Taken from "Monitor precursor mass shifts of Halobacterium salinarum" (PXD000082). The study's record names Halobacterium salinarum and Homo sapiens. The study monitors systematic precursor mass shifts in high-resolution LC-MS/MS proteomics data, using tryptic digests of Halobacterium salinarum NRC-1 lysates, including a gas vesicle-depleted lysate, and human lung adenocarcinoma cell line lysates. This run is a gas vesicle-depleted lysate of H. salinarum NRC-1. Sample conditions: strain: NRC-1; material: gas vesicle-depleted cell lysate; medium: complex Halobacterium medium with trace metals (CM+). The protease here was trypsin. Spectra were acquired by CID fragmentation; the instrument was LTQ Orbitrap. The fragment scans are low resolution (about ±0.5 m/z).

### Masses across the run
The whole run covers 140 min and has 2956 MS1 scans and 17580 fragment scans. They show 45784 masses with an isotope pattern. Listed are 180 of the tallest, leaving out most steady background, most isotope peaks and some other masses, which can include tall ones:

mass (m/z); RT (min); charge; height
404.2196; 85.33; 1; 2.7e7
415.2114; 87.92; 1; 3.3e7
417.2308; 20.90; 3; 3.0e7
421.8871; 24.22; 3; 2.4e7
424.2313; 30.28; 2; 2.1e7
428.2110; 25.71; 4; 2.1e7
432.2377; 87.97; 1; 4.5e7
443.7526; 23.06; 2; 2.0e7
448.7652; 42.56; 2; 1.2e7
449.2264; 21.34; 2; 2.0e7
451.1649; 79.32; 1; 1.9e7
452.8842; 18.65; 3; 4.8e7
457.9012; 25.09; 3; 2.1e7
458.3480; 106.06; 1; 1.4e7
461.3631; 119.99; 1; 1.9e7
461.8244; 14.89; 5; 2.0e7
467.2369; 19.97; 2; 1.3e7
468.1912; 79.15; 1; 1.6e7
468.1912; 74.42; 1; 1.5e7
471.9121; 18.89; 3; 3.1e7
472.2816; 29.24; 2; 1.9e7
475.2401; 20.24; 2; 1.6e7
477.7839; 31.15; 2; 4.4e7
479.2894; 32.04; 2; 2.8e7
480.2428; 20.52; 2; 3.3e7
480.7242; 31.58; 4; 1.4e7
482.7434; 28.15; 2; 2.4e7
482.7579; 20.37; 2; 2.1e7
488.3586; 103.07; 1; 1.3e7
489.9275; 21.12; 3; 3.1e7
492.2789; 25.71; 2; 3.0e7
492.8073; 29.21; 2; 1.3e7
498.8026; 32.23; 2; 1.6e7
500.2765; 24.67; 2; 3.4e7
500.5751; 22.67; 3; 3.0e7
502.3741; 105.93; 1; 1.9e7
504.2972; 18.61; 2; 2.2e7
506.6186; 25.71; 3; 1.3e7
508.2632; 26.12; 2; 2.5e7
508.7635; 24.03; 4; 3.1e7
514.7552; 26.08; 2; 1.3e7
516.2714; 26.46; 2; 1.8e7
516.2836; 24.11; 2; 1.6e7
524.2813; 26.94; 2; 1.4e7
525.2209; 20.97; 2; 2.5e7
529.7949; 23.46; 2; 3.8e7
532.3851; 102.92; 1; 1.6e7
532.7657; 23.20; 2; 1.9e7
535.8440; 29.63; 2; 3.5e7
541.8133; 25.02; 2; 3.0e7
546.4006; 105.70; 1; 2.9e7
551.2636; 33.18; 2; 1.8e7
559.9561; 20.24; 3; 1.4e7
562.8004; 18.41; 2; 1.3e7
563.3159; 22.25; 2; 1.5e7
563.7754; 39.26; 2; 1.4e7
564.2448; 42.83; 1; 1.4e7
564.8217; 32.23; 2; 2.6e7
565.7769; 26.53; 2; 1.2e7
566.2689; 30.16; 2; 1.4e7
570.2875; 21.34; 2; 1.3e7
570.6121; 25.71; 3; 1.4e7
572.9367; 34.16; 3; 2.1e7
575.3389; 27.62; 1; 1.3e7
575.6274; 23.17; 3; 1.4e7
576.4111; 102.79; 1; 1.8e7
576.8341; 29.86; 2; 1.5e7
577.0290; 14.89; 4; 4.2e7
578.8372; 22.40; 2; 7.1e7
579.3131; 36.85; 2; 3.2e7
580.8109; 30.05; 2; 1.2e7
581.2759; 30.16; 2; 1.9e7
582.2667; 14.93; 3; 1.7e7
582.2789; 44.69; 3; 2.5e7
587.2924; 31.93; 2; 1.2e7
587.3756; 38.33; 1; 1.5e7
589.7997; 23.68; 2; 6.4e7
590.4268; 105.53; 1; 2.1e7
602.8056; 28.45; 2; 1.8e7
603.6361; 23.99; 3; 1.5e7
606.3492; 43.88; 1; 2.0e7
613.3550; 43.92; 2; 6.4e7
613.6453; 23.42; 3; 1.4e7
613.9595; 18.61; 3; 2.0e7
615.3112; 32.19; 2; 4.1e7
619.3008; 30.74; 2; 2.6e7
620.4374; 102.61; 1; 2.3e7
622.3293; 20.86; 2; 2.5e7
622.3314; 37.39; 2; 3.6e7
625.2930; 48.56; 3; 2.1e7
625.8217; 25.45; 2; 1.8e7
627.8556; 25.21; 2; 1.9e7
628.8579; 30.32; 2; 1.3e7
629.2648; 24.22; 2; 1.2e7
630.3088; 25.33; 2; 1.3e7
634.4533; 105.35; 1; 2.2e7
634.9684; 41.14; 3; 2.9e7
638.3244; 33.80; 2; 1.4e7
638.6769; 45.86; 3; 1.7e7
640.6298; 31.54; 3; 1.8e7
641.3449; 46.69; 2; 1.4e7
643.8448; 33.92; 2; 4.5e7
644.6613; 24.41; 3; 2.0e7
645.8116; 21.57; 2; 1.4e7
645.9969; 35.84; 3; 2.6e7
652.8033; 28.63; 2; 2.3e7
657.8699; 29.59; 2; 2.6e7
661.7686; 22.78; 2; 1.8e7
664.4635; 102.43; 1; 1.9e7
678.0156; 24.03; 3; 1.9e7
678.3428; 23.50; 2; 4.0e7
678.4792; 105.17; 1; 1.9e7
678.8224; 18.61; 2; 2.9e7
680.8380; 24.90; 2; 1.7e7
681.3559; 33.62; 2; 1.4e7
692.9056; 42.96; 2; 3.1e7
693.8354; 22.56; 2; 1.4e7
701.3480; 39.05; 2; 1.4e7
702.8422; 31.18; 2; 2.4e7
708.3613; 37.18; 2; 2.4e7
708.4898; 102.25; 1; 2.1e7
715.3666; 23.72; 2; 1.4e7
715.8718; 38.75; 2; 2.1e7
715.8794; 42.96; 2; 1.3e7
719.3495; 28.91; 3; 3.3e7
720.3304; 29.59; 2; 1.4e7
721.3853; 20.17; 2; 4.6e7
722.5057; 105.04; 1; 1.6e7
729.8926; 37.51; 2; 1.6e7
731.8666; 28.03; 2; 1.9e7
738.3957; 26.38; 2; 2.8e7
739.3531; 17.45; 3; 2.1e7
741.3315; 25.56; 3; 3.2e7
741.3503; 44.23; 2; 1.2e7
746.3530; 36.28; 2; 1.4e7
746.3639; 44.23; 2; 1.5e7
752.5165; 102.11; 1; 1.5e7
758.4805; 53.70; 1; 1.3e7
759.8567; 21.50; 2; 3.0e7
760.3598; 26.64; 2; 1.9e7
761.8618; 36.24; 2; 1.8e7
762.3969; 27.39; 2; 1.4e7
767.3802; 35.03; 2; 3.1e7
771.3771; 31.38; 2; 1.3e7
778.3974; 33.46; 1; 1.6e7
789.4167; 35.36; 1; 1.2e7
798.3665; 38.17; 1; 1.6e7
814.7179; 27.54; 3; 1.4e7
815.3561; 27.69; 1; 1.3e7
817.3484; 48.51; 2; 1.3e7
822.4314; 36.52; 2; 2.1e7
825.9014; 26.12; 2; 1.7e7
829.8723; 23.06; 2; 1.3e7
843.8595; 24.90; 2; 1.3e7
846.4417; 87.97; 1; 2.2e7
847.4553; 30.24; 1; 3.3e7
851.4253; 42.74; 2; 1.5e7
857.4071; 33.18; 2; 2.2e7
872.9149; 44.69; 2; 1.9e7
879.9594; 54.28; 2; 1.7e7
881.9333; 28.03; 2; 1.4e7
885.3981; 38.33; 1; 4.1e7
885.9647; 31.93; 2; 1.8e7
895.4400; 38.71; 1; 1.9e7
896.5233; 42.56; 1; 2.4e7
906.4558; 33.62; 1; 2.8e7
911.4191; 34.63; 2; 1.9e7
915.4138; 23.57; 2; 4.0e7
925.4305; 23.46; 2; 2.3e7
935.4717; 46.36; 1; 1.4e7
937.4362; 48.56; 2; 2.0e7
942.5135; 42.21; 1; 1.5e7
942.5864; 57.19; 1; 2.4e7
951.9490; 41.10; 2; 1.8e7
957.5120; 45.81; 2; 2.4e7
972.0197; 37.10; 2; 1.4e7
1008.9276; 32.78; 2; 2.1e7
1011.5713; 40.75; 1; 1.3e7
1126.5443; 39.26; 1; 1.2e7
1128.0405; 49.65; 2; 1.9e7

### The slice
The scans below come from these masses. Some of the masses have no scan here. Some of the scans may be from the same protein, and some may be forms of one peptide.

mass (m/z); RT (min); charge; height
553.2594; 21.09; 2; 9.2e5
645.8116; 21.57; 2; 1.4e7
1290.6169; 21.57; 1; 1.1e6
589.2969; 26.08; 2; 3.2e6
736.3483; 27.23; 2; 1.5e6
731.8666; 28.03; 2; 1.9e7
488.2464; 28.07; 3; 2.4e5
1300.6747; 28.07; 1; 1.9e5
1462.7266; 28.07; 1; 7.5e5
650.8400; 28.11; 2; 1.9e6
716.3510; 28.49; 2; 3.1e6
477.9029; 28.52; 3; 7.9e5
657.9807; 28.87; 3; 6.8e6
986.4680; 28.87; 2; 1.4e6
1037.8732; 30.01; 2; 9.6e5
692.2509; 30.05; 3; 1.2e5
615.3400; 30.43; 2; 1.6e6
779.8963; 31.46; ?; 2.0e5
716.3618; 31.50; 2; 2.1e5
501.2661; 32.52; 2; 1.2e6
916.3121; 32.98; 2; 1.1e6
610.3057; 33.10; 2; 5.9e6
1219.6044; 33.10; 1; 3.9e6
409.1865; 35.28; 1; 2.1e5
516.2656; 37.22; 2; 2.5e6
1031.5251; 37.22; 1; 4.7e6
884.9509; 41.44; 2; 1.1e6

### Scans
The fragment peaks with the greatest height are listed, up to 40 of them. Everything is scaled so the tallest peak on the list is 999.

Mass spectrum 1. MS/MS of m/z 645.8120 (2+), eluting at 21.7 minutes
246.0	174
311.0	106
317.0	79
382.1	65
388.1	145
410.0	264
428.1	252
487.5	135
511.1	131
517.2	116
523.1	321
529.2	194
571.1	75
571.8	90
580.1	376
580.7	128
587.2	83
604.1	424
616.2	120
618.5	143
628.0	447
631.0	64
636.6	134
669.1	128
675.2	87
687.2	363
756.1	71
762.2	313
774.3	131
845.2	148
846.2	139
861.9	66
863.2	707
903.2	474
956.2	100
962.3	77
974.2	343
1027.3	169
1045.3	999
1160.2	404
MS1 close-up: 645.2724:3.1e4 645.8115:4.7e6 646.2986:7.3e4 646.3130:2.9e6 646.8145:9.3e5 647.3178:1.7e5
Proposed sequence: EQAVTSASEAANL (almost certain, 99%)
Fragment annotation:
mz,ion
246.0,y2
311.0,b3-H2O
317.0,y3
388.1,y4
410.0,b4-H2O
428.1,b4
511.1,b5-H2O
517.2,y5
529.2,b5
587.2,y6-NH3
604.1,y6
616.2,b6
636.6,precursor-H2O²⁺
669.1,b7-H2O
675.2,y7
687.2,b7
756.1,b8-H2O
762.2,y8
774.3,b8
845.2,y9-H2O
863.2,y9
903.2,b9
956.2,b10-H2O
962.3,y10
974.2,b10
1027.3,b11-H2O
1045.3,b11

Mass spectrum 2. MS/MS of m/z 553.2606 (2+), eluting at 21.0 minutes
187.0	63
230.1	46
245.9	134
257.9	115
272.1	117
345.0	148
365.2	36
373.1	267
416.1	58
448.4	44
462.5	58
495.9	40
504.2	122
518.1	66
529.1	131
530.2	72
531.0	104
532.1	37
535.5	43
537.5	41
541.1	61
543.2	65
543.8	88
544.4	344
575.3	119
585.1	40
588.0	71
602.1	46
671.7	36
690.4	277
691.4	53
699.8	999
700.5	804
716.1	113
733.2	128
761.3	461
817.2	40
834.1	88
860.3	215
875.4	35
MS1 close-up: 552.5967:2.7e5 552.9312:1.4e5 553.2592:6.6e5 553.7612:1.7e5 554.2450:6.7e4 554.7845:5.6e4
Proposed sequence: MNVADAMTPR (almost certain, 99%)
Fragment annotation:
mz,ion
245.9,b2
272.1,y2
345.0,b3
373.1,y3
416.1,b4
504.2,y4
531.0,b5
532.1,b5 iso1
544.4,precursor-H2O²⁺
575.3,y5
585.1,b6-NH3
602.1,b6
690.4,y6
691.4,y6 iso1
716.1,b7-NH3
733.2,b7
761.3,y7
817.2,b8-NH3
834.1,b8
860.3,y8

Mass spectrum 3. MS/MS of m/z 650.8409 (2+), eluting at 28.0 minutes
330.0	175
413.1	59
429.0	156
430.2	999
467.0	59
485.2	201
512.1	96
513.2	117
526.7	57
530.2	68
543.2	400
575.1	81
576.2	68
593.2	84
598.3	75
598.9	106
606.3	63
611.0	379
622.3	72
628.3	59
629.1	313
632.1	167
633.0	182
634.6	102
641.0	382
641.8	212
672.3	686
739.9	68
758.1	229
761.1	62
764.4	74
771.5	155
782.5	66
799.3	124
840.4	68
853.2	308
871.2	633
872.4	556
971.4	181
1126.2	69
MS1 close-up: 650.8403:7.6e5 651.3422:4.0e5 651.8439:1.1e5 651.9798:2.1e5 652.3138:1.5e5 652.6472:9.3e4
Proposed sequence: DDVVTVELPGTR (almost certain, 99%)
Fragment annotation:
mz,ion
330.0,b3
413.1,y4-NH3
429.0,b4
430.2,y4
512.1,b5-H2O
530.2,b5
543.2,y5
593.2,y11²⁺
629.1,b6
672.3,y6
758.1,b7
771.5,y7
853.2,b8-H2O
871.2,b8
872.4,y8
971.4,y9

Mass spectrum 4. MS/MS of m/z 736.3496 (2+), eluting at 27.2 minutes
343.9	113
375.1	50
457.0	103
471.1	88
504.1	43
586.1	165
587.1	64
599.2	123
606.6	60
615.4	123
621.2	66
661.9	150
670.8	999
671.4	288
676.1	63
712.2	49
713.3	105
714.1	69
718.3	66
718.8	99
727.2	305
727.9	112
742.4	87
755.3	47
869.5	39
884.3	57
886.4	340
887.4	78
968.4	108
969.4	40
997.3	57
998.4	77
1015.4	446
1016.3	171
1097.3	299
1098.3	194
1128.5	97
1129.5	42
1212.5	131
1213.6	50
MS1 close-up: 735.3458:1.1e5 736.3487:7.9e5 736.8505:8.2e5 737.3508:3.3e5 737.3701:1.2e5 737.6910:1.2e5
Proposed sequence: DDLIERPEEDQL (almost certain, 99%)
Fragment annotation:
mz,ion
343.9,b3
375.1,y3
457.0,b4
504.1,y4
586.1,b5
587.1,b5 iso1
621.2,y10²⁺
670.8,b11²⁺
712.2,y6-H2O
713.3,y6-NH3
727.2,precursor-H2O²⁺
742.4,b6
869.5,y7-NH3
886.4,y7
887.4,y7 iso1
968.4,b8
969.4,b8 iso1
997.3,y8-H2O
998.4,y8-NH3
1015.4,y8
1016.3,y8 iso1
1097.3,b9
1098.3,b9 iso1
1128.5,y9
1129.5,y9 iso1
1212.5,b10
1213.6,b10 iso1

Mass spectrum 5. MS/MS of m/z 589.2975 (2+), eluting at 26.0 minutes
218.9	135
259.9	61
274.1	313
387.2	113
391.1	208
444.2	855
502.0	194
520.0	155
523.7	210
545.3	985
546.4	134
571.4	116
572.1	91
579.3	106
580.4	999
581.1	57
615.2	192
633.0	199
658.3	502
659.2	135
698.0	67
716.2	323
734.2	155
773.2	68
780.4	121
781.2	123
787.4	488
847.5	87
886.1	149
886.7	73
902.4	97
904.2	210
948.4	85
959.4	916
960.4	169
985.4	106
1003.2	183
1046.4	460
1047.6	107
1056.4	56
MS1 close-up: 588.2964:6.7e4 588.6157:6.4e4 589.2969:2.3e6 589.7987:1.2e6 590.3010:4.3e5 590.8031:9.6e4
Proposed sequence: MSGDELTGIVR (almost certain, 99%)
Fragment annotation:
mz,ion
218.9,b2
274.1,y2
387.2,y3
391.1,b4
444.2,y4
502.0,b5-H2O
520.0,b5
523.7,y10²⁺
545.3,y5
546.4,y5 iso1
580.4,precursor-H2O²⁺
615.2,b6-H2O
633.0,b6
658.3,y6
659.2,y6 iso1
716.2,b7-H2O
734.2,b7
773.2,b8-H2O
787.4,y7
902.4,y8
904.2,b9
959.4,y9
960.4,y9 iso1
985.4,b10-H2O
1046.4,y10
1047.6,y10 iso1

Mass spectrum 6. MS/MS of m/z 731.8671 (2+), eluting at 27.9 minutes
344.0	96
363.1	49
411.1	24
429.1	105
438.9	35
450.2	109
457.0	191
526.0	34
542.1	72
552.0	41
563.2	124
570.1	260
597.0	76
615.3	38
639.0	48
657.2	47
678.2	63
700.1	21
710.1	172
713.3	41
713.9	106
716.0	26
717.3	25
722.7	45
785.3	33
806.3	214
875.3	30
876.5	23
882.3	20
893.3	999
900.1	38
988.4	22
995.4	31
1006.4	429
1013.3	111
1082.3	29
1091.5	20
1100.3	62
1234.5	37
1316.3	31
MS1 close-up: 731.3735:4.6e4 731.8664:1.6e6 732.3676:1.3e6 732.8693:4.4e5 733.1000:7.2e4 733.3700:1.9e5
Proposed sequence: IDDIISAGDLSTDK (almost certain, 99%)
Fragment annotation:
mz,ion
344.0,b3
363.1,y3
429.1,a4
450.2,y4
457.0,b4
542.1,a5
563.2,y5
570.1,b5
639.0,b6-H2O
657.2,b6
678.2,y6
710.1,b7-H2O
722.7,precursor-H2O²⁺
785.3,b8
806.3,y8
875.3,y9-H2O
882.3,b9-H2O
893.3,y9
988.4,y10-H2O
995.4,b10-H2O
1006.4,y10
1013.3,b10
1082.3,b11-H2O
1100.3,b11
1234.5,y12

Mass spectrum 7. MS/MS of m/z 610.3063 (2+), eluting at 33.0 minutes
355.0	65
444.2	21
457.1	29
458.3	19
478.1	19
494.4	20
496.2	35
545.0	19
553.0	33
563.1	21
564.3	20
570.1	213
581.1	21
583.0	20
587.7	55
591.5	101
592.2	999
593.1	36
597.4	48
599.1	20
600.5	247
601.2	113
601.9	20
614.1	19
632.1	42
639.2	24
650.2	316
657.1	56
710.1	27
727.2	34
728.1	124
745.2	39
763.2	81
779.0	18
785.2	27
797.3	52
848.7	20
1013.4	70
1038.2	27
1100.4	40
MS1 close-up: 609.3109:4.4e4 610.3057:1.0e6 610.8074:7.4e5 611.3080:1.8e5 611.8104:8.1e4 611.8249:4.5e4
Against scan 6, this peptide measures about 243.12 Da lighter. Recurring here: that scan's b4, b5, b6, b8, b10 and b11. Moved by the same mass: that scan's y8 to 563.1 (y6 here), y9 to 650.2 (y7 here), y10 to 763.2 (y8 here).
Proposed sequence: IDDIISAGDLST (almost certain, 99%)
Fragment annotation:
mz,ion
457.1,b4
563.1,y6
570.1,b5
601.2,precursor-H2O²⁺
632.1,y7-H2O
639.2,b6-H2O
650.2,y7
657.1,b6
728.1,b7
745.2,y8-H2O
763.2,y8
785.2,b8
1013.4,b10
1100.4,b11

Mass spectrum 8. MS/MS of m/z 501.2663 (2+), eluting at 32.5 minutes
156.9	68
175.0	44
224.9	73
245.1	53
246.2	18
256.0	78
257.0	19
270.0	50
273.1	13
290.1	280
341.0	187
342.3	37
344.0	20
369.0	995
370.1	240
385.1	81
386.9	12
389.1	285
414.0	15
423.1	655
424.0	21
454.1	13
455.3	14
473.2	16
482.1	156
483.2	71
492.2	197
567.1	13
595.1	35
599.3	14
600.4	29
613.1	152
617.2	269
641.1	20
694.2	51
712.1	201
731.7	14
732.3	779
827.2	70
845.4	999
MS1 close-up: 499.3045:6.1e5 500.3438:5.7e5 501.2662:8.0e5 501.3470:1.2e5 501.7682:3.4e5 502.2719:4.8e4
Proposed sequence: GVLDDLVDR (almost certain, 98%)
Fragment annotation:
mz,ion
175.0,y1
270.0,b3
290.1,y2
385.1,b4
389.1,y3
423.1,y7²⁺
482.1,b5-H2O
492.2,precursor-H2O²⁺
595.1,b6-H2O
599.3,y5-H2O
613.1,b6
617.2,y5
694.2,b7-H2O
732.3,y6
827.2,b8
845.4,y7

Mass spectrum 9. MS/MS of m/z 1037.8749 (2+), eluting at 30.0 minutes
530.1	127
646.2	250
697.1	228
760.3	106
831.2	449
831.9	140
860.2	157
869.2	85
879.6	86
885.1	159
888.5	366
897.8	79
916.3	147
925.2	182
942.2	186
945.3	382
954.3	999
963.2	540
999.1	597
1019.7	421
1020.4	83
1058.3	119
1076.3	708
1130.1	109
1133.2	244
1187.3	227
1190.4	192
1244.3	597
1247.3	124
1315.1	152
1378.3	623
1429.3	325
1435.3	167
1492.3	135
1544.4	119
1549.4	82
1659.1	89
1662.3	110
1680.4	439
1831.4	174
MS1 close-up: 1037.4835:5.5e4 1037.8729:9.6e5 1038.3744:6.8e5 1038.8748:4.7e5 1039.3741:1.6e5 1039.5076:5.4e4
Proposed sequence: DKGDDDGGAGGMGGGMGGGMGGMM (almost certain, 99%)
Fragment annotation:
mz,ion
646.2,b6
697.1,y8
760.3,b8
831.2,b9
860.2,a10 or b21-H2O²⁺
869.2,b21²⁺
885.1,y10
897.8,b22²⁺
942.2,y11
945.3,b11
963.2,b23²⁺
999.1,y12
1058.3,b12-H2O
1076.3,b12
1133.2,b13
1187.3,y14
1190.4,b14
1244.3,y15
1247.3,b15
1378.3,b16
1429.3,y18
1435.3,b17
1492.3,b18
1544.4,y19
1549.4,b19
1662.3,b20-H2O
1680.4,b20
1831.4,y22

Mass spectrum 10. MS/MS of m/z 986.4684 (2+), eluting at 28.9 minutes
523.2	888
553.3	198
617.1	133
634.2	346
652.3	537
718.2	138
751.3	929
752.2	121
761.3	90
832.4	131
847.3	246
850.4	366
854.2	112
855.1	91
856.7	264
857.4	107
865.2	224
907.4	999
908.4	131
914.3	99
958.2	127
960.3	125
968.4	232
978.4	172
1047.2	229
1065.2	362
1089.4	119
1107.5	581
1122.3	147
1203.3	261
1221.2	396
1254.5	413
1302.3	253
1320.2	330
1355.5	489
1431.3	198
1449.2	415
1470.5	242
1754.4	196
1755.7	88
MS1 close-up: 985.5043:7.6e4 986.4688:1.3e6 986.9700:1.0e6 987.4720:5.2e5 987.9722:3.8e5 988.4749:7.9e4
Proposed sequence: SGDLEDTFEAGVVEPAHAK (almost certain, 99%)
Fragment annotation:
mz,ion
523.2,y5
617.1,b6
652.3,y6
718.2,b7
751.3,y7
752.2,y7 iso1
832.4,y8-H2O
847.3,b8-H2O
850.4,y8
856.7,y16²⁺
865.2,b8
907.4,y9
908.4,y9 iso1
914.3,y17²⁺
960.3,y10-H2O
978.4,y10
1047.2,b10-H2O
1065.2,b10
1089.4,y11-H2O
1107.5,y11
1122.3,b11
1203.3,b12-H2O
1221.2,b12
1254.5,y12
1302.3,b13-H2O
1320.2,b13
1355.5,y13
1431.3,b14-H2O
1449.2,b14
1470.5,y14
1754.4,b17

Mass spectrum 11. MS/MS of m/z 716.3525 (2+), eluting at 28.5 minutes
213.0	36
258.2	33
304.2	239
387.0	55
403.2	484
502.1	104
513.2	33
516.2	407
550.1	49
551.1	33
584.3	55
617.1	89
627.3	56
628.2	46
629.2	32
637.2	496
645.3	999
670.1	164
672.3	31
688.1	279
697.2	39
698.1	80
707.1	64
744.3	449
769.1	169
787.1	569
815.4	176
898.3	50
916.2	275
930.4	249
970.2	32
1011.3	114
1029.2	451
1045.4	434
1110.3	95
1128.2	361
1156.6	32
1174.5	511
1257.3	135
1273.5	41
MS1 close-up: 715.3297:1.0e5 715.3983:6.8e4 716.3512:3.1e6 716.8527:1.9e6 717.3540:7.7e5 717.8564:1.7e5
Proposed sequence: SAVEDDAVEIVER (almost certain, 99%)
Fragment annotation:
mz,ion
258.2,b3
304.2,y2
387.0,b4
403.2,y3
502.1,b5
516.2,y4
617.1,b6
627.3,y5-H2O
637.2,y11²⁺
645.3,y5
670.1,b7-H2O
688.1,b7
744.3,y6
769.1,b8-H2O
787.1,b8
815.4,y7
898.3,b9-H2O
916.2,b9
930.4,y8
1011.3,b10-H2O
1045.4,y9
1156.6,y10-H2O
1174.5,y10
1257.3,b12
1273.5,y11

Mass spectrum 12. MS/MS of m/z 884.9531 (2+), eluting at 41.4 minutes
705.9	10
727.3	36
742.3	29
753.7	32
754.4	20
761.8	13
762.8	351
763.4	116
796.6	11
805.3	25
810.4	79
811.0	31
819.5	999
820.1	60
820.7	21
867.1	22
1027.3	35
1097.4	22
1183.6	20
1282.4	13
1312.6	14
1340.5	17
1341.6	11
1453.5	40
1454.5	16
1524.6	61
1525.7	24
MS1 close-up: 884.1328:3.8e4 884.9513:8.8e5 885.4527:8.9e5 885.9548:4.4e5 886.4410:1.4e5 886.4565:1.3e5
Against scan 4, this peptide measures about 297.21 Da heavier. The peaks in common include that scan's b6 and b9. Moved by the same mass, divided by the ion's charge: scan 4's b11²⁺ to 819.5 (b14²⁺ here), y7 to 1183.6 (y10 here).
Proposed sequence: DDLIERPEEDQLALL (almost certain, 99%)
Fragment annotation:
mz,ion
727.3,b12²⁺
742.3,b6
762.8,b13²⁺
819.5,b14²⁺
1027.3,y9
1097.4,b9
1183.6,y10
1340.5,b11
1341.6,b11 iso1
1453.5,b12
1454.5,b12 iso1
1524.6,b13
1525.7,b13 iso1

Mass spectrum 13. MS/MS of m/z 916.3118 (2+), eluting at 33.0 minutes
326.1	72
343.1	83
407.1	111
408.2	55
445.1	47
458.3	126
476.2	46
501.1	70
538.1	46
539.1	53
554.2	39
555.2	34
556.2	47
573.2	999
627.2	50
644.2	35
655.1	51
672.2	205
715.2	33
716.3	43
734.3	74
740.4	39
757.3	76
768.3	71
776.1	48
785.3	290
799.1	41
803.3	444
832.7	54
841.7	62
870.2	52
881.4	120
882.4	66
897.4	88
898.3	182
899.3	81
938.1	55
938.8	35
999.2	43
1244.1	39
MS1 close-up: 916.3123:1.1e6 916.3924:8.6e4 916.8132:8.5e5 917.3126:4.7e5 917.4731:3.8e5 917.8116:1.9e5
Proposed sequence: GDDDGGAGGMGGGMGGGMGGMM (about even, 60%)
Fragment annotation:
mz,ion
627.2,b8-H2O

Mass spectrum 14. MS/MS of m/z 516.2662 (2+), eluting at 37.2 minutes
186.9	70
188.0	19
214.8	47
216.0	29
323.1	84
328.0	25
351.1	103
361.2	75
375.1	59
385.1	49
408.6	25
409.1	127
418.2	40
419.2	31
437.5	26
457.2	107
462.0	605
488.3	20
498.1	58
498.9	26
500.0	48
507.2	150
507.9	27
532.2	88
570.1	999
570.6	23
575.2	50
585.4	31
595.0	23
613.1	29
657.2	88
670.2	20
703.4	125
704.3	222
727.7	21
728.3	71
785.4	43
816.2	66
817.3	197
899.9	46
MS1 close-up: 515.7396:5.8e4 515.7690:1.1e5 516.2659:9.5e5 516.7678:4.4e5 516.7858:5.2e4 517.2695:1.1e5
Relative to scan 7, this peptide measures about 188.08 Da lighter. The peaks in common include that scan's b4, b5, b6 and b7. Moved by the same mass: that scan's y6 to 375.1 (y4 here), y7 to 462.0 (y5 here), y8 to 575.2 (y6 here).
Proposed sequence: IDDIISAGDL (almost certain, 99%)
Fragment annotation:
mz,ion
375.1,y4
457.2,b4
462.0,y5
507.2,precursor-H2O²⁺
570.1,b5
575.2,y6
657.2,b6
670.2,y7-H2O
728.3,b7

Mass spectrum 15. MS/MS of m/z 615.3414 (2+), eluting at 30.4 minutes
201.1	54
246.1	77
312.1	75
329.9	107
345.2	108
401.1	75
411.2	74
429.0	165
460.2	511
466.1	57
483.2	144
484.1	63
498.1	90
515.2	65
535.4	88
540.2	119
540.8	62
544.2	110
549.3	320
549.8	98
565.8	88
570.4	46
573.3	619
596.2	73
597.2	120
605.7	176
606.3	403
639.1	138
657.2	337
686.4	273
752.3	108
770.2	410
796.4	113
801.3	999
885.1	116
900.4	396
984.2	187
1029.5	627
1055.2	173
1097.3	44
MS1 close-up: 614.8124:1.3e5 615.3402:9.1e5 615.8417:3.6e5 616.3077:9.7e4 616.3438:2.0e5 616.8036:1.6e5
Proposed sequence: VTEVDIIDVAR (almost certain, 99%)
Fragment annotation:
mz,ion
201.1,b2
246.1,y2
312.1,b3-H2O
329.9,b3
345.2,y3
411.2,b4-H2O
429.0,b4
460.2,y4
515.2,y9²⁺
544.2,b5
565.8,y10²⁺
573.3,y5
606.3,precursor-H2O²⁺
639.1,b6-H2O
657.2,b6
686.4,y6
752.3,b7-H2O
770.2,b7
801.3,y7
885.1,b8
900.4,y8
984.2,b9
1029.5,y9

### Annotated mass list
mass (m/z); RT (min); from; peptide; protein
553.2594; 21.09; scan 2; MNVADAMTPR; CBS domain protein (Q9HMW8)
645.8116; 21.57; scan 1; EQAVTSASEAANL; thsB
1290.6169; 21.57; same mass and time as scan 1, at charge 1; EQAVTSASEAANL; thsB
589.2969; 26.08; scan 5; MSGDELTGIVR; CBS domain protein (Q9HMW8)
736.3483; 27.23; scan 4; DDLIERPEEDQL; CBS domain protein (Q9HMW8)
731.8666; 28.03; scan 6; IDDIISAGDLSTDK; thsB
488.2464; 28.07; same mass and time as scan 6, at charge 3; IDDIISAGDLSTDK; thsB
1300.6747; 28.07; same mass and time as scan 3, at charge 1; DDVVTVELPGTR; CBS domain protein (Q9HMW8)
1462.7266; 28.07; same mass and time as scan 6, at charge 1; IDDIISAGDLSTDK; thsB
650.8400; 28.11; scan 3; DDVVTVELPGTR; CBS domain protein (Q9HMW8)
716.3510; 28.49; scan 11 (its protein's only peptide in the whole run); SAVEDDAVEIVER; mat (rests on one peptide)
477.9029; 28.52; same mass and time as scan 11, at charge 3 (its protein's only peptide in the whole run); SAVEDDAVEIVER; mat (rests on one peptide)
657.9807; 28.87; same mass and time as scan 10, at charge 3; SGDLEDTFEAGVVEPAHAK; thsB
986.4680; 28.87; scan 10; SGDLEDTFEAGVVEPAHAK; thsB
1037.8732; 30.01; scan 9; DKGDDDGGAGGMGGGMGGGMGGMM; thsB
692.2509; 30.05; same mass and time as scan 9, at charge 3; DKGDDDGGAGGMGGGMGGGMGGMM; thsB
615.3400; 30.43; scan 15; VTEVDIIDVAR; CBS domain protein (Q9HMW8)
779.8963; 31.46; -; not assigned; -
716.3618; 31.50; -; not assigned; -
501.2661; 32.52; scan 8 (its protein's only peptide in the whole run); GVLDDLVDR; rli (rests on one peptide)
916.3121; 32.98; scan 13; GDDDGGAGGMGGGMGGGMGGMM (uncertain); thsB, if the peptide is right
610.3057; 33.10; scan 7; IDDIISAGDLST; thsB
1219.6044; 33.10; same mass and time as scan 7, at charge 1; IDDIISAGDLST; thsB
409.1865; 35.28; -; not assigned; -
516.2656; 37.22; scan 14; IDDIISAGDL; thsB
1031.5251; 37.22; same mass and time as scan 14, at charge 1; IDDIISAGDL; thsB
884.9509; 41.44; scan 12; DDLIERPEEDQLALL; CBS domain protein (Q9HMW8)

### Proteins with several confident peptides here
- Scans 1, 6, 7, 9, 10 and 14: 6 peptides of Thermosome subunit beta (thsB, Q9HNI0). These scans cover residues 486-517 and 521-556 of its 556 residues. Scan 13 may belong here too.
- Scans 2, 3, 4, 5, 12 and 15: 6 peptides of CBS domain protein (VNG_2351C, Q9HMW8). These scans cover residues 1-22, 56-70, 175-185 and 264-274 of its 285 residues.